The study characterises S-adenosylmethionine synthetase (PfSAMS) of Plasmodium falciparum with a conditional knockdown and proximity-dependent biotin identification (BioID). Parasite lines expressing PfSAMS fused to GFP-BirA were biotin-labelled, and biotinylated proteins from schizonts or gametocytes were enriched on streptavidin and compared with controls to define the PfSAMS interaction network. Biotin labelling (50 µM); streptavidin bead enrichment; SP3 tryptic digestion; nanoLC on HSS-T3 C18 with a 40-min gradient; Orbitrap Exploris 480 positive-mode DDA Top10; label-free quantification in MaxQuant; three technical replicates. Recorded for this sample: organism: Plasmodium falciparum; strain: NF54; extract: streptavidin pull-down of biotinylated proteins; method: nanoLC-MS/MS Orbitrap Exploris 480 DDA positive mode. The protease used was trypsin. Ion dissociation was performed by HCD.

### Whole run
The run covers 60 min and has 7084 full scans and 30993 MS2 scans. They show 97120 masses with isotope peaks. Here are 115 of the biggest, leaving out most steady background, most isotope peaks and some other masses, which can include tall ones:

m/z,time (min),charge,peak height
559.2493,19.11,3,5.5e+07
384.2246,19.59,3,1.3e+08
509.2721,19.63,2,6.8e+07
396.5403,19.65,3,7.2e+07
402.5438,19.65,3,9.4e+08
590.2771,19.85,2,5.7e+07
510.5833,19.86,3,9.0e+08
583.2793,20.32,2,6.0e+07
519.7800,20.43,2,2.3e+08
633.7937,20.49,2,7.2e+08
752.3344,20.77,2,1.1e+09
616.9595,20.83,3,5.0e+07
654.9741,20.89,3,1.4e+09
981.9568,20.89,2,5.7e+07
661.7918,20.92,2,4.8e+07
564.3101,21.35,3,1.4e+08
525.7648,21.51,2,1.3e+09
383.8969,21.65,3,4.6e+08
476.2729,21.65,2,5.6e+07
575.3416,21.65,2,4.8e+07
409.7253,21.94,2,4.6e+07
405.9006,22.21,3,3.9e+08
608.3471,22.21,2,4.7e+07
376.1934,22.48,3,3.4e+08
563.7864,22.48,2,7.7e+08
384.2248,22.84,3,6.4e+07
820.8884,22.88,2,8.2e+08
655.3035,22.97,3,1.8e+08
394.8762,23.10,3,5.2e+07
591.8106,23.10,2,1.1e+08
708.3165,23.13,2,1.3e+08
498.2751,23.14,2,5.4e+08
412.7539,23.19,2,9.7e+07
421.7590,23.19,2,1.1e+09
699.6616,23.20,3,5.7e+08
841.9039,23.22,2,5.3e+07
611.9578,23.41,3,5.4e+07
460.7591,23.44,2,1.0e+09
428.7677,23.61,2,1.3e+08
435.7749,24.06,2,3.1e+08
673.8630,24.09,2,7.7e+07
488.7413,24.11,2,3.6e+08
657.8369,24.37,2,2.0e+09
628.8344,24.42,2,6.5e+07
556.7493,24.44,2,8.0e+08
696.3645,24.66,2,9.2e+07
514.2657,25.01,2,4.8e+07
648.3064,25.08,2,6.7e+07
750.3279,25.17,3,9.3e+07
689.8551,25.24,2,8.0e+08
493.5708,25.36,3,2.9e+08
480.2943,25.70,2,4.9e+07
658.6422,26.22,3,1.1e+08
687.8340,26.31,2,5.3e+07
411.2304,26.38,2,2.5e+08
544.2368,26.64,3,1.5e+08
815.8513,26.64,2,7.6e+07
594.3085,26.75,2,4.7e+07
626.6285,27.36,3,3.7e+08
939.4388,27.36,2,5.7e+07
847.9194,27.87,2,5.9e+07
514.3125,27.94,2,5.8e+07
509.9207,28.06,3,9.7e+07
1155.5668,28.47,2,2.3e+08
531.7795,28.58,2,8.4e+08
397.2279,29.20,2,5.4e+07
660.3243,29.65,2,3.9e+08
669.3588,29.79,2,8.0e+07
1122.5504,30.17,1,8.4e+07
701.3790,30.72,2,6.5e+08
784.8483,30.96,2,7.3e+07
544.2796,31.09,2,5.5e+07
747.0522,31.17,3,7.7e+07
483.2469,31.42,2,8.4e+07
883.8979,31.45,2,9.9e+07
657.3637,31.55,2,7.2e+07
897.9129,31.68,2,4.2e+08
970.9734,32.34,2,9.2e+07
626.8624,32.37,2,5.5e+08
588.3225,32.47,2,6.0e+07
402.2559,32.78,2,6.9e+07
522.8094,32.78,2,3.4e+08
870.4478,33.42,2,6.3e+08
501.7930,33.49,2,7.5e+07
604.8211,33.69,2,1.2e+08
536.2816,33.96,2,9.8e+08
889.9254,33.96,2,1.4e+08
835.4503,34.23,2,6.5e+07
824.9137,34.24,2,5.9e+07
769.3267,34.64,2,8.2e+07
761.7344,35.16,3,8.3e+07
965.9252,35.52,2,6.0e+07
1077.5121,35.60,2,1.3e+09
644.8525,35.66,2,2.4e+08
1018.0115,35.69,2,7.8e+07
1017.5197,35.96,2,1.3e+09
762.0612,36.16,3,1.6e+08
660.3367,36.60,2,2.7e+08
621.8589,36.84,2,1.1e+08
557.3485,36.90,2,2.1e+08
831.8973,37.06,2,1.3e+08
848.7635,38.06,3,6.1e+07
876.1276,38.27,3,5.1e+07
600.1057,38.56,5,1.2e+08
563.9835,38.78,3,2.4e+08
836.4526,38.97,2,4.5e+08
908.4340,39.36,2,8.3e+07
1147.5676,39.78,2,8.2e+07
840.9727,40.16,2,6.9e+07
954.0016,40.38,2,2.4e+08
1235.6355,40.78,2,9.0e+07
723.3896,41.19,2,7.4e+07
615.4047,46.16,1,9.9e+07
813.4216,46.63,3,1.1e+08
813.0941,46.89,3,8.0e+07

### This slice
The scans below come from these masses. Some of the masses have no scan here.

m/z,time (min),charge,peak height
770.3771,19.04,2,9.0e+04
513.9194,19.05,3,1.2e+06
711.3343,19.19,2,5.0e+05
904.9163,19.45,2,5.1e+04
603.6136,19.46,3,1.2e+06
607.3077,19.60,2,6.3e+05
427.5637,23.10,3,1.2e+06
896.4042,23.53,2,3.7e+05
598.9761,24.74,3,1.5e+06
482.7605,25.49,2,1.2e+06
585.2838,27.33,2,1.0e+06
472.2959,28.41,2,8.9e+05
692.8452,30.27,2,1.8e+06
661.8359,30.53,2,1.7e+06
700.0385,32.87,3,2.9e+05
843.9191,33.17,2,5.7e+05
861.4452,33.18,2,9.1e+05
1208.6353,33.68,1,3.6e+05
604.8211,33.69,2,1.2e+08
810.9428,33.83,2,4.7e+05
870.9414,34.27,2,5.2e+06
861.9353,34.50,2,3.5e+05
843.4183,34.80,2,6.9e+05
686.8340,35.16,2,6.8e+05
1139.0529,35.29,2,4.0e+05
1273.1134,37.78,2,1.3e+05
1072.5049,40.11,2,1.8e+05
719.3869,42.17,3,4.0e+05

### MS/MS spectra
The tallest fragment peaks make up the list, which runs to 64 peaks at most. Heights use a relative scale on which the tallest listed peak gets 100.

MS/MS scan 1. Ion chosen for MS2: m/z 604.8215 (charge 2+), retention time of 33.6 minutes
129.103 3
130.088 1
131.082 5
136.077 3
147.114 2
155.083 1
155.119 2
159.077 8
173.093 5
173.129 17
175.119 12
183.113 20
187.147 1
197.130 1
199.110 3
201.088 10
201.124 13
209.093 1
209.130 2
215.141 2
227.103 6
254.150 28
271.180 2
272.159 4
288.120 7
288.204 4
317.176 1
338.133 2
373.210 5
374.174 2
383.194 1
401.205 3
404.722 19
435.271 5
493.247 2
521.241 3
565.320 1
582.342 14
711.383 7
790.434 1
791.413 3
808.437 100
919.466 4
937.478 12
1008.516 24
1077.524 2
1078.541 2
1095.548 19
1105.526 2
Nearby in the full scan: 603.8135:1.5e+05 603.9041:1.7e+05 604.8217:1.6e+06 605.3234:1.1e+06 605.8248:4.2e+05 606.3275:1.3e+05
Peak labels: internal SA-CO at 131.082, internal SA at 159.077, internal AE-CO at 173.093, a(2) at 173.129, y(1) at 175.119, b(2)-H2O at 183.113, internal EP-CO at 199.110, internal AE at 201.088, b(2) at 201.124, internal EP-H2O at 209.093, internal EP at 227.103, b(3)-H2O at 254.150, y(2)-NH3 at 271.180, b(3) at 272.159, internal SAE at 288.120, y(2) at 288.204, a(4) at 373.210, internal PEF at 374.174, b(4)-H2O at 383.194, b(4) at 401.205, y(6)++ at 404.722, y(3) at 435.271, internal PEFF at 521.241, y(4) at 582.342, y(5) at 711.383, y(6)-NH3 at 791.413, y(6) at 808.437, y(7)-H2O at 919.466, y(7) at 937.478, y(8) at 1008.516, y(9) at 1095.548
Leading candidate: LSAEPEFFIR (prob. 99%)

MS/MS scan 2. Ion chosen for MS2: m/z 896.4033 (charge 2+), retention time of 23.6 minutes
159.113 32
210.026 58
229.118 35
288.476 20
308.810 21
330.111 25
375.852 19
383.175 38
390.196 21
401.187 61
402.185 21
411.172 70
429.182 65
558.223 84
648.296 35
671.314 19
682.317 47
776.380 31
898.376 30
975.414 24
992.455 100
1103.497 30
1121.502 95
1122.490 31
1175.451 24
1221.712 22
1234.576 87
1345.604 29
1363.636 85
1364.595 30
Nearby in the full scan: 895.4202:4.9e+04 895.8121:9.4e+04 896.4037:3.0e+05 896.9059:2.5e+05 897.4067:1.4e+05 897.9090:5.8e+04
Peak labels: internal VE at 229.118, b(3) at 330.111, y(3) at 390.196, a(4) at 401.187, b(4)-H2O at 411.172, b(4) at 429.182, b(5) at 558.223, y(5) at 648.296, b(6) at 671.314, y(11)++ at 682.317, y(6) at 776.380, y(8)-NH3 at 975.414, y(8) at 992.455, y(9)-H2O at 1103.497, y(9) at 1121.502, y(10) at 1234.576, y(11)-H2O at 1345.604, y(11) at 1363.636
Leading candidate: [Gln->pyro-Glu]-QMSVELESEKEENEK (prob. 99%)

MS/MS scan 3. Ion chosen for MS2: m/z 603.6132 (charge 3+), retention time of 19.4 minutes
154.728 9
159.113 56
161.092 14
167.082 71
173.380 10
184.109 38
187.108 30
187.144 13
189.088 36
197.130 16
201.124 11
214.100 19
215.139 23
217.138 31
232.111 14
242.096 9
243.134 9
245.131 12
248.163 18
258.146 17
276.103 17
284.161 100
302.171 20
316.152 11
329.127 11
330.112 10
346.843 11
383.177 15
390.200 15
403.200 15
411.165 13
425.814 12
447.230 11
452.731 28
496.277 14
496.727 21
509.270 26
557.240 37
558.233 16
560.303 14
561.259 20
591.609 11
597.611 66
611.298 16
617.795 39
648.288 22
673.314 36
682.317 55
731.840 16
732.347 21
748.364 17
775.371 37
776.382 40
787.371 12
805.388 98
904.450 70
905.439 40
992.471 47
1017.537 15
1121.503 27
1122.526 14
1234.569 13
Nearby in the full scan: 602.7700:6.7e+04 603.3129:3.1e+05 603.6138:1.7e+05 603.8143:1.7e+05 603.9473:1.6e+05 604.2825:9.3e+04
Against scan 2, this peptide measures about 17.03 Da heavier. The peaks in common include scan 2's y(3), y(5), y(6), y(8), y(9), y(10) and y(11)++.
Peak labels: a(2) at 232.111, b(2)-H2O at 242.096, y(2)-H2O at 258.146, internal SVE at 316.152, b(3)-H2O at 329.127, b(3)-NH3 at 330.112, y(3) at 390.200, y(8)++ at 496.727, b(5)-H2O at 557.240, b(5)-NH3 at 558.233, y(9)++ at 561.259, precursor-H2O+++ at 597.611, y(10)++ at 617.795, y(5) at 648.288, y(11)-H2O++ at 673.314, y(11)++ at 682.317, y(13)++ at 775.371, y(6) at 776.382, y(7) at 905.439, y(8) at 992.471, y(9) at 1121.503, y(10) at 1234.569
Leading candidate: QMSVELESEKEENEK (prob. 99%)

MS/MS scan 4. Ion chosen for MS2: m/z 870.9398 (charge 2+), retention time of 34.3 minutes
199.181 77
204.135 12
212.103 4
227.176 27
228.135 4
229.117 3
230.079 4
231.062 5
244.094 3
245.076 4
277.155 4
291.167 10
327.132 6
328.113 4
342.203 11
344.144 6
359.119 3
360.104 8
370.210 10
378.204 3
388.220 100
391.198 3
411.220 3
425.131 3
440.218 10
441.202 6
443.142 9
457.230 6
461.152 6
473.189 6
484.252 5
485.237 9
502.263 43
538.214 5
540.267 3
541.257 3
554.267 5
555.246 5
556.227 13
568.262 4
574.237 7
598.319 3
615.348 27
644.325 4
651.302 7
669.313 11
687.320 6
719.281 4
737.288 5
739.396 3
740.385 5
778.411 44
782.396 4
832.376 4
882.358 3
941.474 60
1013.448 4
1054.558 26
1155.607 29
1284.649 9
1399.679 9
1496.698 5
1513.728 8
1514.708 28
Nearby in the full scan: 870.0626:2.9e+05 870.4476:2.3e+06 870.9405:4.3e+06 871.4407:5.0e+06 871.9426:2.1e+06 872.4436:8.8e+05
Peak labels: a(2) at 199.181, y(2) at 204.135, internal NP at 212.103, b(2) at 227.176, internal LN at 228.135, internal LD at 229.117, internal DN[Deamidated] at 231.062, internal N[Deamidated]E at 245.076, internal LY at 277.155, y(3) at 291.167, internal YY at 327.132, b(3) at 342.203, internal LDN[Deamidated] at 344.144, internal DN[Deamidated]E at 360.104, y(4)-H2O at 370.210, internal TLY at 378.204, y(4) at 388.220, internal YLN at 391.198, internal LYY at 440.218, b(4) at 457.230, internal DN[Deamidated]ET at 461.152, internal LDN[Deamidated]E at 473.189, y(5)-H2O at 484.252, y(5)-NH3 at 485.237, y(5) at 502.263, b(5)-H2O at 568.262, y(6)-NH3 at 598.319, y(6) at 615.348, b(6)-H2O at 669.313, b(6) at 687.320, y(7) at 778.411, b(7)-H2O at 782.396, y(8) at 941.474, y(9) at 1054.558, y(10) at 1155.607, y(11) at 1284.649, y(12) at 1399.679, y(13)-H2O at 1496.698, y(13) at 1514.708
Leading candidate: LLDN[Deamidated]ETLYYLNPSGK (prob. 99%)

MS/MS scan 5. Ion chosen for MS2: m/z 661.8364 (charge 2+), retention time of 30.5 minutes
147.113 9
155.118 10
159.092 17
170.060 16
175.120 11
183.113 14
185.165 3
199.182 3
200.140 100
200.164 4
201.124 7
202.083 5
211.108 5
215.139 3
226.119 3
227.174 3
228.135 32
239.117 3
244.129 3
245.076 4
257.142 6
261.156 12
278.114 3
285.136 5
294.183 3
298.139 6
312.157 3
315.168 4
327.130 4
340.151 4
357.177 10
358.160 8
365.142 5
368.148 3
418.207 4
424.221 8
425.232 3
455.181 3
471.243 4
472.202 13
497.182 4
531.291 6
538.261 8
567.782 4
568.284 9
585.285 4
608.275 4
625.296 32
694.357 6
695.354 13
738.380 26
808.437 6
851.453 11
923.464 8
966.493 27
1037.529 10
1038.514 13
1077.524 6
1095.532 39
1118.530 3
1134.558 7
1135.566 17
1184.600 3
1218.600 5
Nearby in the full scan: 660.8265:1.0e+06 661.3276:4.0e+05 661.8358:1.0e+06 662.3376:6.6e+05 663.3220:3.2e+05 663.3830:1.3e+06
Peak labels: y(1) at 147.113, internal IS-H2O at 183.113, internal II-CO at 199.182, a(2) at 200.140, internal IS at 201.124, internal SN at 202.083, b(2)-NH3 at 211.108, internal II at 227.174, b(2) at 228.135, y(2)-NH3 at 244.129, internal ED at 245.076, y(2) at 261.156, internal NY at 278.114, internal ISN at 315.168, b(3)-NH3 at 340.151, b(3) at 357.177, internal LED at 358.160, y(3) at 424.221, b(4)-NH3 at 455.181, internal LEDI at 471.243, b(4) at 472.202, y(4) at 538.261, b(5) at 585.285, y(5)-NH3 at 608.275, y(5) at 625.296, y(6) at 738.380, y(7) at 851.453, y(8) at 966.493, y(9)-H2O at 1077.524, y(9) at 1095.532
Leading candidate: NLEDIISNYNK (prob. 99%)

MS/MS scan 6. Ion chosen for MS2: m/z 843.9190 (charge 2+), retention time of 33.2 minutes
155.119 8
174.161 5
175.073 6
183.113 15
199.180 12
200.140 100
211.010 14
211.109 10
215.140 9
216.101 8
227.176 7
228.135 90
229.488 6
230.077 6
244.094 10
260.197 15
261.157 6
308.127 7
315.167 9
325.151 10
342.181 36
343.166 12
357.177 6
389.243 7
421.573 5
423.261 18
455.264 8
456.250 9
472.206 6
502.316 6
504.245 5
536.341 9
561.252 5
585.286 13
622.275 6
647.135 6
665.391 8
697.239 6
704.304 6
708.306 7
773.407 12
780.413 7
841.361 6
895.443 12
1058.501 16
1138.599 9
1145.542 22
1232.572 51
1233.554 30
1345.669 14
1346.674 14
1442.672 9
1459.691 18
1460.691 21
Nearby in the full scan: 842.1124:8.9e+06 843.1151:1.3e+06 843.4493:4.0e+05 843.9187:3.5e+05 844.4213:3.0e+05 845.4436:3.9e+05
Peak labels: internal SS at 175.073, a(2) at 200.140, b(2)-NH3 at 211.109, b(2) at 228.135, y(2) at 260.197, internal NLS at 315.167, b(3)-NH3 at 325.151, b(3) at 342.181, y(3) at 423.261, b(4) at 455.264, y(4) at 536.341, y(5) at 665.391, y(6) at 780.413, y(7) at 895.443, y(8) at 1058.501, y(9) at 1145.542, y(10) at 1232.572, y(11) at 1345.669, y(11) M+1 at 1346.674, y(12)-NH3 at 1442.672, y(12) at 1459.691, y(12) M+1 at 1460.691
Leading candidate: NLNLSSYDDELYIK (prob. 99%)

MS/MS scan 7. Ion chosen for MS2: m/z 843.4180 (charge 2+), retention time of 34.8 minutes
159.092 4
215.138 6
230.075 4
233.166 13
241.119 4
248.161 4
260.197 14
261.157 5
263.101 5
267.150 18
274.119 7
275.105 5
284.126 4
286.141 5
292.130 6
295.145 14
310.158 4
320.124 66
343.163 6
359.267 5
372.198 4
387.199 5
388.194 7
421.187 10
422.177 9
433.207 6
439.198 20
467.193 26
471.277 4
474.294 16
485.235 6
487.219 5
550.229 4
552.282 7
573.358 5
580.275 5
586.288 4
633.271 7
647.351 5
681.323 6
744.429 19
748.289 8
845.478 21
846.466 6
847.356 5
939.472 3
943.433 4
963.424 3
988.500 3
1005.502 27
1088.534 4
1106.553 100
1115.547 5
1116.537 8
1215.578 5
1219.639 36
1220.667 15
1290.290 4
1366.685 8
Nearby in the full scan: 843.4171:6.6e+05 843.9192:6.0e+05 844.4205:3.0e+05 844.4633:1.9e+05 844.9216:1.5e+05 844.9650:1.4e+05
Peak labels: internal IT at 215.138, internal FI-CO at 233.166, y(2) at 260.197, internal FI at 261.157, internal DF at 263.101, internal FF-CO at 267.150, a(3) at 292.130, internal FF at 295.145, b(3) at 320.124, y(3) at 359.267, a(4) at 439.198, b(4) at 467.193, y(4) at 474.294, a(5) at 552.282, y(5) at 573.358, b(5) at 580.275, b(6) at 681.323, y(7) at 744.429, y(8) at 845.478, y(9) at 1005.502, y(10)-H2O at 1088.534, y(10) at 1106.553, y(11) at 1219.639, y(12) at 1366.685
Leading candidate: GDFFITC[Carbamidomethyl]TGNVDVIK (prob. 99%)

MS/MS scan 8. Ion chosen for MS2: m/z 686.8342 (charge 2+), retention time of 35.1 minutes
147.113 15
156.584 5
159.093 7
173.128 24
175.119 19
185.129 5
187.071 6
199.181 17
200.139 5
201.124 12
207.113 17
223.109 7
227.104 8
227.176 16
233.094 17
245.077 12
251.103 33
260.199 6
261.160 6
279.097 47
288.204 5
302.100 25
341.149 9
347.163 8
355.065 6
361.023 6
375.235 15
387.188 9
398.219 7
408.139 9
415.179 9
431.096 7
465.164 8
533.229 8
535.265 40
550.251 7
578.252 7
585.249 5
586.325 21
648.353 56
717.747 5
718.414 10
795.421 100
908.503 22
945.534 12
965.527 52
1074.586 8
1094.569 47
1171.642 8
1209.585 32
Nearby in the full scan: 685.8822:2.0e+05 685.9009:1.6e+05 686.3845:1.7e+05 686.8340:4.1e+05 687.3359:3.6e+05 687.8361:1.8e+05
Peak labels: internal SL-CO at 173.128, y(1) at 175.119, internal EG at 187.071, internal SL at 201.124, internal DE at 245.077, a(2) at 251.103, internal LF at 261.160, b(2) at 279.097, y(2) at 288.204, internal DEG at 302.100, y(3) at 375.235, y(6)++ at 398.219, b(3) at 408.139, b(4) at 465.164, y(4) at 535.265, a(5) at 550.251, b(5) at 578.252, y(5) at 648.353, y(6) at 795.421, y(7) at 908.503, y(8) at 965.527, y(9) at 1094.569, y(10) at 1209.585
Leading candidate: YDEGLFLC[Carbamidomethyl]SLR (prob. 99%)

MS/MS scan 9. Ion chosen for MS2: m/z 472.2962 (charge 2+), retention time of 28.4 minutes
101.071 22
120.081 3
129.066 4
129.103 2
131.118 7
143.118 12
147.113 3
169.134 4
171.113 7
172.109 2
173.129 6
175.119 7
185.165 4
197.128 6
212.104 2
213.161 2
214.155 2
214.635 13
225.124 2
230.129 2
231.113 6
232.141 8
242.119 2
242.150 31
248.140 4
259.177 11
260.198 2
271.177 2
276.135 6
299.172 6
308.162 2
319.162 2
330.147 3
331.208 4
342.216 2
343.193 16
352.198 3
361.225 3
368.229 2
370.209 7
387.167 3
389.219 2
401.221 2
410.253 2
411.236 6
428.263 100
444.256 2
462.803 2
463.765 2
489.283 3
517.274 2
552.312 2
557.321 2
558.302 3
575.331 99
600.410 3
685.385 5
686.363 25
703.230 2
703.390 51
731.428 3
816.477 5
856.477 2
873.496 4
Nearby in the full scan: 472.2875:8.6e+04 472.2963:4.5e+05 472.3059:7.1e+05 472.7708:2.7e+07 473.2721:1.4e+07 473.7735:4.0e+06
Peak labels: no assignments
Leading candidate: unknown

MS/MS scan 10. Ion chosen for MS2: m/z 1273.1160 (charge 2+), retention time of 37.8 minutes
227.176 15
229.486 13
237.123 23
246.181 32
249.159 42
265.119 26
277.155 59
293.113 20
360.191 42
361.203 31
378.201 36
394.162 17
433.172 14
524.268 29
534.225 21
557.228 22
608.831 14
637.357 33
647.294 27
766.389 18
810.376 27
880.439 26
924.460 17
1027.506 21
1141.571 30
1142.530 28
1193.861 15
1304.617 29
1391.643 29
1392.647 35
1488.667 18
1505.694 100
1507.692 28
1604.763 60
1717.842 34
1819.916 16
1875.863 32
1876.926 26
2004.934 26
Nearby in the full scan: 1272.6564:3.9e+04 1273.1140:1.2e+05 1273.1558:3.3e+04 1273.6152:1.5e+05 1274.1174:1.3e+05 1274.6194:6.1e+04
Peak labels: internal YT-CO at 237.123, y(2) at 246.181, a(2) at 249.159, internal YT at 265.119, b(2) at 277.155, internal YE at 293.113, b(3)-H2O at 360.191, y(3) at 361.203, b(3) at 378.201, internal TYE at 394.162, y(4) at 524.268, internal YTYE at 557.228, y(5) at 637.357, y(6) at 766.389, b(7)-H2O at 810.376, y(7) at 880.439, y(8) at 1027.506, y(9) at 1141.571, y(10) at 1304.617, y(11) at 1391.643, y(11) M+1 at 1392.647, y(12)-NH3 at 1488.667, y(12) at 1505.694, y(13) at 1604.763, y(14) at 1717.842, y(17) at 2004.934
Leading candidate: IYTYEGTLVNSYNFNELYDVK (prob. 99%)

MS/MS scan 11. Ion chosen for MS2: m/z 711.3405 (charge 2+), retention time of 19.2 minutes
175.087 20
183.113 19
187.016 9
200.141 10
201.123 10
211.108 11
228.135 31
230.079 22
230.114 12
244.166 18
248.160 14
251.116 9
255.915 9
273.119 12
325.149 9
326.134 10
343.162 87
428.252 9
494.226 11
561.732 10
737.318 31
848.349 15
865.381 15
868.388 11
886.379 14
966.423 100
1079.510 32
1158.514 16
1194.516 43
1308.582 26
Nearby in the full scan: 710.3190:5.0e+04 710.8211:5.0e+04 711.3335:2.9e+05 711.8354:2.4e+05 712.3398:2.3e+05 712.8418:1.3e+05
Peak labels: a(2) at 200.141, b(2)-NH3 at 211.108, b(2) at 228.135, internal ND at 230.079, internal TQ at 230.114, y(2) at 248.160, b(3)-H2O at 325.149, b(3)-NH3 at 326.134, b(3) at 343.162, y(4) at 494.226, y(6) at 737.318, y(7)-NH3 at 848.349, y(7) at 865.381, y(8) at 966.423, y(9) at 1079.510, y(10) at 1194.516, y(11) at 1308.582
Leading candidate: INDITQNEDMTK (prob. 90%)

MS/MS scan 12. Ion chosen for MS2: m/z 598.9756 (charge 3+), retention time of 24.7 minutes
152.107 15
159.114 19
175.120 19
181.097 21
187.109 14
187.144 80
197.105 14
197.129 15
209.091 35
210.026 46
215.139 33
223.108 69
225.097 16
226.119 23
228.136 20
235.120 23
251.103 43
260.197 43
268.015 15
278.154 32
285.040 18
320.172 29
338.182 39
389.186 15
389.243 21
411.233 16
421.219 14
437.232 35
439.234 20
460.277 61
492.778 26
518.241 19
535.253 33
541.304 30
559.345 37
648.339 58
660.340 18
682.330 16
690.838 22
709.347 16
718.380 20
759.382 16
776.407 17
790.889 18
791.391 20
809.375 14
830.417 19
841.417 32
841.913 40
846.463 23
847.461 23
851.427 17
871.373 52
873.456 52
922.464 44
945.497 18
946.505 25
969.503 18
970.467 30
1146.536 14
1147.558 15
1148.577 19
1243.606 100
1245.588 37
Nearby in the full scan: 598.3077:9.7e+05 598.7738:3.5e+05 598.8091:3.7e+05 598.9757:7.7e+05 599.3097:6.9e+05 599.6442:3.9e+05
Peak labels: a(2) at 187.144, b(2)-H2O at 197.129, b(2) at 215.139, y(2) at 278.154, internal LSH-H2O at 320.172, internal LSH at 338.182, y(3)-H2O at 389.186, y(7)++ at 437.232, internal TLSH at 439.234, y(4) at 535.253, y(5) at 648.339, y(12)-NH3++ at 682.330, y(12)++ at 690.838, b(7)-H2O at 718.380, b(14)++ at 759.382, y(6) at 776.407, y(14)++ at 790.889, y(14)++ M+1 at 791.391, y(15)++ at 841.417, y(15)++ M+1 at 841.913, b(8) at 851.427, y(7) at 873.456, b(9) at 922.464, y(10) at 1146.536, b(11) at 1147.558, y(11) at 1243.606
Leading candidate: LTLSHPSDAPQIQEMK (prob. 99%)

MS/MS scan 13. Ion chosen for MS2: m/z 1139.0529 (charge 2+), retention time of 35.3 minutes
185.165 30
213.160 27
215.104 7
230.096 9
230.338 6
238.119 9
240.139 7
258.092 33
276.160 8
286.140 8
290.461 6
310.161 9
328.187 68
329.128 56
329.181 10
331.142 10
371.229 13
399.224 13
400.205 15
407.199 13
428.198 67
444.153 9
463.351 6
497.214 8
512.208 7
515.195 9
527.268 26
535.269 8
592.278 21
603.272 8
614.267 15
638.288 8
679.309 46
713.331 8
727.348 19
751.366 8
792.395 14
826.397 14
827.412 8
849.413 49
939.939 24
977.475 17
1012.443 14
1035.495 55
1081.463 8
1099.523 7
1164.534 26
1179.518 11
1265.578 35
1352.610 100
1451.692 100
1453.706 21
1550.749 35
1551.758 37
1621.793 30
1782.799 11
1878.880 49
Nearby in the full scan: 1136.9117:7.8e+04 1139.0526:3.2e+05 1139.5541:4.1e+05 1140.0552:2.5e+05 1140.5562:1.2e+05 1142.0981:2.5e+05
Peak labels: a(2) at 185.165, b(2) at 213.160, internal VD at 215.104, internal PC[Carbamidomethyl]-CO at 230.096, internal PC[Carbamidomethyl] at 258.092, y(2) at 276.160, internal VDA at 286.140, b(3) at 328.187, internal APC[Carbamidomethyl] at 329.128, internal C[Carbamidomethyl]AV at 331.142, a(4) at 371.229, b(4) at 399.224, y(3) at 407.199, internal PC[Carbamidomethyl]AV at 428.198, internal DAPC[Carbamidomethyl] at 444.153, internal PC[Carbamidomethyl]AVV at 527.268, y(5) at 592.278, b(6)-H2O at 638.288, y(6) at 679.309, b(7) at 727.348, y(7) at 792.395, y(8) at 849.413, y(17)++ at 939.939, y(9) at 1035.495, y(10) at 1164.534, y(11) at 1265.578, y(12) at 1352.610, y(13) at 1451.692, y(14) at 1550.749, y(14) M+1 at 1551.758, y(15) at 1621.793, y(17) at 1878.880
Leading candidate: LVDAPC[Carbamidomethyl]AVVSTEWGLSGQMEK (prob. 99%)

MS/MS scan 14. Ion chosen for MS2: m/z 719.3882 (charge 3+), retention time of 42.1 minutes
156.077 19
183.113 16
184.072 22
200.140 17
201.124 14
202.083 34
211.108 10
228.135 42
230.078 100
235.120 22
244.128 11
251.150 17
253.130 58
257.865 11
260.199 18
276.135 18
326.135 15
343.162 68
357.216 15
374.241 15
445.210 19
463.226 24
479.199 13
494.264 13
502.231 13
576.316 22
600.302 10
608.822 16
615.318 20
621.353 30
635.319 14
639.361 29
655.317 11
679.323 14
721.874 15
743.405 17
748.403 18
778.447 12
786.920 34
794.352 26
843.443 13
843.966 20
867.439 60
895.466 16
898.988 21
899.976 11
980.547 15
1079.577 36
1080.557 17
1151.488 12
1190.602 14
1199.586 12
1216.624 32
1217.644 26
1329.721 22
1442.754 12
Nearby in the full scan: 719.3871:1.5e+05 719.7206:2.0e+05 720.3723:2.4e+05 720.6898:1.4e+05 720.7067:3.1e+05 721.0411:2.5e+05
Peak labels: a(2) at 202.083, b(2) at 230.078, internal SGV at 244.128, y(2) at 260.199, b(3)-NH3 at 326.135, b(3) at 343.162, y(3)-NH3 at 357.216, y(3) at 374.241, y(10)-NH3++ at 600.302, y(10)++ at 608.822, y(13)++ at 743.405, y(6) at 778.447, y(14)++ at 786.920, y(16)-NH3++ at 898.988, y(9) at 1079.577, y(10) at 1216.624, y(11) at 1329.721
Leading candidate: NDLQISGVLHSVDQYLNIK (prob. 99%)

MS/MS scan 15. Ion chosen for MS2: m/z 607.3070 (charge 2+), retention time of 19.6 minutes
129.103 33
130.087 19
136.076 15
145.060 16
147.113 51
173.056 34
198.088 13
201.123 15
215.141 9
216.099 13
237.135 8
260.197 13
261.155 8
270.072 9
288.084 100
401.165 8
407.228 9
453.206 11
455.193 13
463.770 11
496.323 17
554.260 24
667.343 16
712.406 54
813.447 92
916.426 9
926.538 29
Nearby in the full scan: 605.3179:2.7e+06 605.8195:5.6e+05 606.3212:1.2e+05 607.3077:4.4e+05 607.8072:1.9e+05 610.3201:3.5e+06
Peak labels: y(1)-H2O at 129.103, y(1)-NH3 at 130.087, a(2) at 145.060, y(1) at 147.113, b(2) at 173.056, internal LT at 215.141, internal HV at 237.135, y(2) at 260.197, b(3)-H2O at 270.072, b(3) at 288.084, b(4) at 401.165, y(7)++ at 407.228, internal SEHV at 453.206, internal TSEH at 455.193, y(8)++ at 463.770, y(4) at 496.323, y(6) at 712.406, y(7) at 813.447, y(8) at 926.538
Leading candidate: DGDLTSEHVIK (prob. 99%)

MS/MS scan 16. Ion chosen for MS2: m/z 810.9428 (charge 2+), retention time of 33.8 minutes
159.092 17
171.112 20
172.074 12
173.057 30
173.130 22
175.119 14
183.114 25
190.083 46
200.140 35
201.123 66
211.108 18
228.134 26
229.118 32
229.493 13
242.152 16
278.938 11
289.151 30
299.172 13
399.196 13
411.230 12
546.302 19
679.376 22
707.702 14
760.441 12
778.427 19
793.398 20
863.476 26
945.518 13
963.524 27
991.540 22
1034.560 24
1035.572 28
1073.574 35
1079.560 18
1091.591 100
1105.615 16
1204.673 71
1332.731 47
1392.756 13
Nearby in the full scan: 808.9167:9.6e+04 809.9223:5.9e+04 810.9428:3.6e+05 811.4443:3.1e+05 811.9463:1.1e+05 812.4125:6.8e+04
Peak labels: internal GI at 171.112, y(2)-NH3 at 173.057, y(2) at 190.083, internal QV-CO at 200.140, a(2) at 201.123, b(2)-H2O at 211.108, internal QV at 228.134, b(2) at 229.118, internal IQ at 242.152, y(3) at 289.151, internal GIQ at 299.172, y(4)-H2O at 399.196, b(4)-H2O at 411.230, b(11)++ at 546.302, b(6) at 679.376, b(7)-H2O at 760.441, b(9)-H2O at 945.518, b(9) at 963.524, b(10) at 1034.560, b(11)-H2O at 1073.574, y(11) at 1079.560, b(11) at 1091.591, b(12) at 1204.673, b(13) at 1332.731, y(14) at 1392.756
Leading candidate: EVISIHVGQAGIQVGN (prob. 99%)

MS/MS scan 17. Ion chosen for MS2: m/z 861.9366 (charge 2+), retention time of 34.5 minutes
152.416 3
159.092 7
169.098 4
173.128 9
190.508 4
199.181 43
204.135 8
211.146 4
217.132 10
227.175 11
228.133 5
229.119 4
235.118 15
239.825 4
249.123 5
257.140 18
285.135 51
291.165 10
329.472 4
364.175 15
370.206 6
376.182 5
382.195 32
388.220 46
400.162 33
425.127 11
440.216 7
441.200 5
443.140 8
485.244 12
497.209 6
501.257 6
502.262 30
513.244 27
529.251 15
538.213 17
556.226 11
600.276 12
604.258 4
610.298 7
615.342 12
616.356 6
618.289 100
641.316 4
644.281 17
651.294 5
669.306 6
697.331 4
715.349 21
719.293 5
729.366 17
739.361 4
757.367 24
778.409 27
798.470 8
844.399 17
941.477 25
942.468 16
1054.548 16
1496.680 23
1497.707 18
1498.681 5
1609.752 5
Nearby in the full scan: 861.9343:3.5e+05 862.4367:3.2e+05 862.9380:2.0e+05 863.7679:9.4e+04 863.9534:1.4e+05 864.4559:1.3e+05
Against scan 4, this peptide measures about 18.01 Da lighter. Shared peaks include that scan's y(2), y(3), y(4), y(5), y(6), y(7), y(8) and y(9). Moved by the same mass: scan 4's b(6) to 669.306, y(13) to 1496.680.
Peak labels: a(2) at 199.181, y(2) at 204.135, b(2) at 227.175, y(3) at 291.165, y(4)-H2O at 370.206, y(4) at 388.220, internal LYY at 440.216, internal N[Ammonia-loss]ETL at 441.200, internal DN[Ammonia-loss]ET at 443.140, y(5)-NH3 at 485.244, y(5) at 502.262, y(6) at 615.342, a(6) at 641.316, b(6)-H2O at 651.294, b(6) at 669.306, y(7) at 778.409, y(8) at 941.477, y(9) at 1054.548, y(13) at 1496.680, y(14) at 1609.752
Leading candidate: LLDN[Ammonia-loss]ETLYYLNPSGK (prob. 70%) or something unlisted (prob. 30%)

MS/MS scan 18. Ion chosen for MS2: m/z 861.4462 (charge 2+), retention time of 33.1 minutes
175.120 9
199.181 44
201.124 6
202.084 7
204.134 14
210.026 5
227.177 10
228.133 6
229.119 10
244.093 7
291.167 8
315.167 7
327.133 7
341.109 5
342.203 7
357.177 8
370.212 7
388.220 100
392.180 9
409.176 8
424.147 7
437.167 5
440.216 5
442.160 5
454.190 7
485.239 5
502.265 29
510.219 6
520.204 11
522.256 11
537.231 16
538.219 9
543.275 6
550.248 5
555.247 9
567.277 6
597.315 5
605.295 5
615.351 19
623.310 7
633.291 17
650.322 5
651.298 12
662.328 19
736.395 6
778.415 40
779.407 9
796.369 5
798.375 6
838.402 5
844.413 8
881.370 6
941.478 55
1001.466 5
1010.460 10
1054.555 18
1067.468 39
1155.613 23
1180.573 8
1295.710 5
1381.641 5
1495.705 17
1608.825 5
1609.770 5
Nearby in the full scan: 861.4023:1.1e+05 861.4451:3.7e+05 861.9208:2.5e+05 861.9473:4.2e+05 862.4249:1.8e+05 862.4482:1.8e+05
Against scan 4, this peptide measures about 18.99 Da lighter. Recurring here: that scan's y(3), y(4), y(5), y(6), y(7), y(8), y(9) and y(10). Moved by the same mass: that scan's y(13) to 1495.705.
Peak labels: a(2) at 199.181, internal LD-CO at 201.124, y(2) at 204.134, b(2) at 227.177, internal LN at 228.133, internal LD at 229.119, y(3) at 291.167, internal YY at 327.133, internal DNE[Dehydrated] at 341.109, b(3) at 342.203, y(4)-H2O at 370.212, y(4) at 388.220, internal LYY at 440.216, internal DNE[Dehydrated]T at 442.160, y(5)-NH3 at 485.239, y(5) at 502.265, b(5)-NH3 at 550.248, b(5) at 567.277, y(6) at 615.351, b(6)-H2O at 650.322, b(6)-NH3 at 651.298, y(7) at 778.415, y(8) at 941.478, y(9) at 1054.555, y(10) at 1155.613, y(13) at 1495.705
Leading candidate: LLDNE[Dehydrated]TLYYLNPSGK (prob. 80%) or LLD[Dehydrated]NETLYYLNPSGK (prob. 5%)
These differ only in where the modification sits.

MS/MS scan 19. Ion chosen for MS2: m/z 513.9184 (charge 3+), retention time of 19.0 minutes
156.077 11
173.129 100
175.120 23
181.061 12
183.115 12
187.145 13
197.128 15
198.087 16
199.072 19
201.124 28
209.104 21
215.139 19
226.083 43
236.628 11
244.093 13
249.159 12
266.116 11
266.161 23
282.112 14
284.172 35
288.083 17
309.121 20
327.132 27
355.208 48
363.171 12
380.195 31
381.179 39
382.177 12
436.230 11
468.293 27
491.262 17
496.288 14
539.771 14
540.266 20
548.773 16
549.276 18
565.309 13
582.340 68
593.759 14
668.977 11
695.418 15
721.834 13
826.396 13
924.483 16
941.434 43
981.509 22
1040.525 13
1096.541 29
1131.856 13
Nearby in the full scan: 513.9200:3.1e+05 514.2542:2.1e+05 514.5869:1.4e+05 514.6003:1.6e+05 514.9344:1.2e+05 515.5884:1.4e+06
Peak labels: b(2)-H2O at 226.083, b(2) at 244.093, y(2)-H2O at 266.161, y(2) at 284.172, internal DGD at 288.083, b(3)-H2O at 327.132, y(3) at 355.208, internal NIAH at 436.230, y(4) at 468.293, y(9)++ at 491.262, y(10)-H2O++ at 539.771, y(10)-NH3++ at 540.266, y(10)++ at 548.773, y(10)++ M+1 at 549.276, y(5)-NH3 at 565.309, y(5) at 582.340, y(6) at 695.418, y(8) at 924.483, y(9) at 981.509, y(10) at 1096.541
Leading candidate: ENTVDGDNINIAHK (prob. 99%)

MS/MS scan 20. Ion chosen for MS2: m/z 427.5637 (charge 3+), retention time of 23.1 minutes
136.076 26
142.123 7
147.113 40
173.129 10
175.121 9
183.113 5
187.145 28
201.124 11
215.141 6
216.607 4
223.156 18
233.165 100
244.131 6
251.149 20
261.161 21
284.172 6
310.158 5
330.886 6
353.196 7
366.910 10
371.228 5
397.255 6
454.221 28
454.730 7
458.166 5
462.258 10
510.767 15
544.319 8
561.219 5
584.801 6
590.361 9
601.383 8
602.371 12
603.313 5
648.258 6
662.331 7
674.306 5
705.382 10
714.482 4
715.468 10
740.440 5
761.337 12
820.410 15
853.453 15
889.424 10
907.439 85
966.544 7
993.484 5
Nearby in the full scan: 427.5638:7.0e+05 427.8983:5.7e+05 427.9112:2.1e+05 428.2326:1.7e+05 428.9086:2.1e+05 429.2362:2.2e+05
Peak labels: y(1) at 147.113, internal IS-CO at 173.129, internal IS-H2O at 183.113, internal IS at 201.124, a(2) at 233.165, internal DK at 244.131, b(2) at 261.161, y(6)++ at 353.196, y(8)++ at 454.221, y(4) at 462.258, y(9)++ at 510.767, y(5) at 590.361, y(6) at 705.382, y(7) at 820.410, y(8)-H2O at 889.424, y(8) at 907.439
Leading candidate: IFISDDKDSLK (prob. 99%)

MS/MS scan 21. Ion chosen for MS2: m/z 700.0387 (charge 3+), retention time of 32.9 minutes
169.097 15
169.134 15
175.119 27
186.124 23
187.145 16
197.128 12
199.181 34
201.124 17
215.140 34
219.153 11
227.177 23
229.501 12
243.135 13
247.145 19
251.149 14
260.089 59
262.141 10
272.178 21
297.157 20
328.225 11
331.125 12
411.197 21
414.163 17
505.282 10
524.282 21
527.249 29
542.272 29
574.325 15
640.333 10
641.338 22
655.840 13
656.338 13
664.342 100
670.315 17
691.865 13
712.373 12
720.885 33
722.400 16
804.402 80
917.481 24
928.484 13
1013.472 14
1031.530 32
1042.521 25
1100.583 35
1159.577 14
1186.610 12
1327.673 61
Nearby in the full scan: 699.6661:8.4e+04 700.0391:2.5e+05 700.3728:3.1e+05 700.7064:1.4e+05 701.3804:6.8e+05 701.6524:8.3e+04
Peak labels: internal PA at 169.097, y(1) at 175.119, internal TL-CO at 187.145, internal TL-H2O at 197.128, internal LI-CO at 199.181, internal TL at 215.140, internal LI at 227.177, b(3) at 260.089, internal PAQ at 297.157, internal TLI at 328.225, b(4) at 331.125, internal PAQN at 411.197, b(5)-H2O at 414.163, internal PAQNI at 524.282, b(6)-H2O at 527.249, y(4) at 542.272, b(7)-H2O at 640.333, y(5) at 641.338, y(11)++ at 664.342, y(12)-NH3++ at 712.373, y(12)++ at 720.885, y(6) at 804.402, y(7) at 917.481, y(8) at 1031.530, y(9) at 1159.577, y(11) at 1327.673
Leading candidate: SGDATLILPAQNIYVETHR (prob. 99%)

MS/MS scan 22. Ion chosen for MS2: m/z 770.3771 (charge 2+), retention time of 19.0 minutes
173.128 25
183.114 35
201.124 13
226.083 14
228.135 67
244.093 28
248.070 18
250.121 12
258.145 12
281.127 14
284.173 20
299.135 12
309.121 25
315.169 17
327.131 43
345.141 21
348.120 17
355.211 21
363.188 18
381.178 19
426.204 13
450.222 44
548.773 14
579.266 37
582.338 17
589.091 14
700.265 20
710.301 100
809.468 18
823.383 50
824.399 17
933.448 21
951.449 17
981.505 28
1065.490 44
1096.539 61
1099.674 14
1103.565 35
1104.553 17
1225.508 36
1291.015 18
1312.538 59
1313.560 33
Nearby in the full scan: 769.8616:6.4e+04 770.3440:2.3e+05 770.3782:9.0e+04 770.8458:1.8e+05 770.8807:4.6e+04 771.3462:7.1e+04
Same neutral mass as scan 19, in a different charge state and at about the same time. The peaks in common include scan 19's b(2), y(2), y(3), y(5), y(9), y(10) and y(10)++.
Peak labels: b(2)-H2O at 226.083, b(2) at 244.093, y(2) at 284.173, internal NTV at 315.169, b(3)-H2O at 327.131, b(3) at 345.141, y(3) at 355.211, b(4)-H2O at 426.204, y(10)++ at 548.773, y(5) at 582.338, y(7) at 809.468, y(9) at 981.505, y(10) at 1096.539
Leading candidate: ENTVDGDNINIAHK (prob. 99%)

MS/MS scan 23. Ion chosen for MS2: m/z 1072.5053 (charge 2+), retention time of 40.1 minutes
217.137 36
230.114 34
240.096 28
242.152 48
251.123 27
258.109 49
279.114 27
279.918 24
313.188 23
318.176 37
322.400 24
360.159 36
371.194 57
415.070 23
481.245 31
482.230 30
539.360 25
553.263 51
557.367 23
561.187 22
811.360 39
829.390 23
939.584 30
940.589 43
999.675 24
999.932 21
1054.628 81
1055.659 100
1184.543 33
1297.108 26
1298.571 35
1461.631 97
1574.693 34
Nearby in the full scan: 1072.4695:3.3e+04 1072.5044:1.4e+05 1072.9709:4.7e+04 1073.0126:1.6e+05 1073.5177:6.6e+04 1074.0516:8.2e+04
Peak labels: a(2) at 230.114, b(2)-H2O at 240.096, internal LQ at 242.152, b(2) at 258.109, internal LQA at 313.188, y(3) at 318.176, b(3) at 371.194, b(4)-H2O at 481.245, b(4)-NH3 at 482.230, b(5)-NH3 at 553.263, y(7) at 811.360, y(10) at 1184.543, y(11) at 1298.571, y(12) at 1461.631, y(13) at 1574.693
Leading candidate: QELQAIYNELMNYTN[Deamidated]GNK (prob. 80%) or QELQAIYNELMN[Deamidated]YTNGNK (prob. 5%)
These differ only in where the modification sits.

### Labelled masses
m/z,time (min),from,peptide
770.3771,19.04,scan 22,ENTVDGDNINIAHK
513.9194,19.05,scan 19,ENTVDGDNINIAHK
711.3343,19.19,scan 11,INDITQNEDMTK
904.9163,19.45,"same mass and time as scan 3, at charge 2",QMSVELESEKEENEK
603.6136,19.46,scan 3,QMSVELESEKEENEK
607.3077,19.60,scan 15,DGDLTSEHVIK
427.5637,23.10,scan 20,IFISDDKDSLK
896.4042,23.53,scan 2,[Gln->pyro-Glu]-QMSVELESEKEENEK
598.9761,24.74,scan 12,LTLSHPSDAPQIQEMK
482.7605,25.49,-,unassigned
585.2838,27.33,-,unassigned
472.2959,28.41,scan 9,unassigned
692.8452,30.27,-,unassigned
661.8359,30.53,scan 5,NLEDIISNYNK
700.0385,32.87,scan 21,SGDATLILPAQNIYVETHR
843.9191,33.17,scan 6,NLNLSSYDDELYIK
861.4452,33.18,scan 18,LLDNE[Dehydrated]TLYYLNPSGK (site uncertain)
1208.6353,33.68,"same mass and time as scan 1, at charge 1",LSAEPEFFIR
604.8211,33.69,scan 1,LSAEPEFFIR
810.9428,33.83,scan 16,EVISIHVGQAGIQVGN
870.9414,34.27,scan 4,LLDN[Deamidated]ETLYYLNPSGK
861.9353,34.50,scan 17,LLDN[Ammonia-loss]ETLYYLNPSGK (uncertain)
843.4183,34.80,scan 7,GDFFITC[Carbamidomethyl]TGNVDVIK
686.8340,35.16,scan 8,YDEGLFLC[Carbamidomethyl]SLR
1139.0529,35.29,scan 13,LVDAPC[Carbamidomethyl]AVVSTEWGLSGQMEK
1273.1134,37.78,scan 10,IYTYEGTLVNSYNFNELYDVK
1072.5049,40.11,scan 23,QELQAIYNELMNYTN[Deamidated]GNK (site uncertain)
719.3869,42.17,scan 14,NDLQISGVLHSVDQYLNIK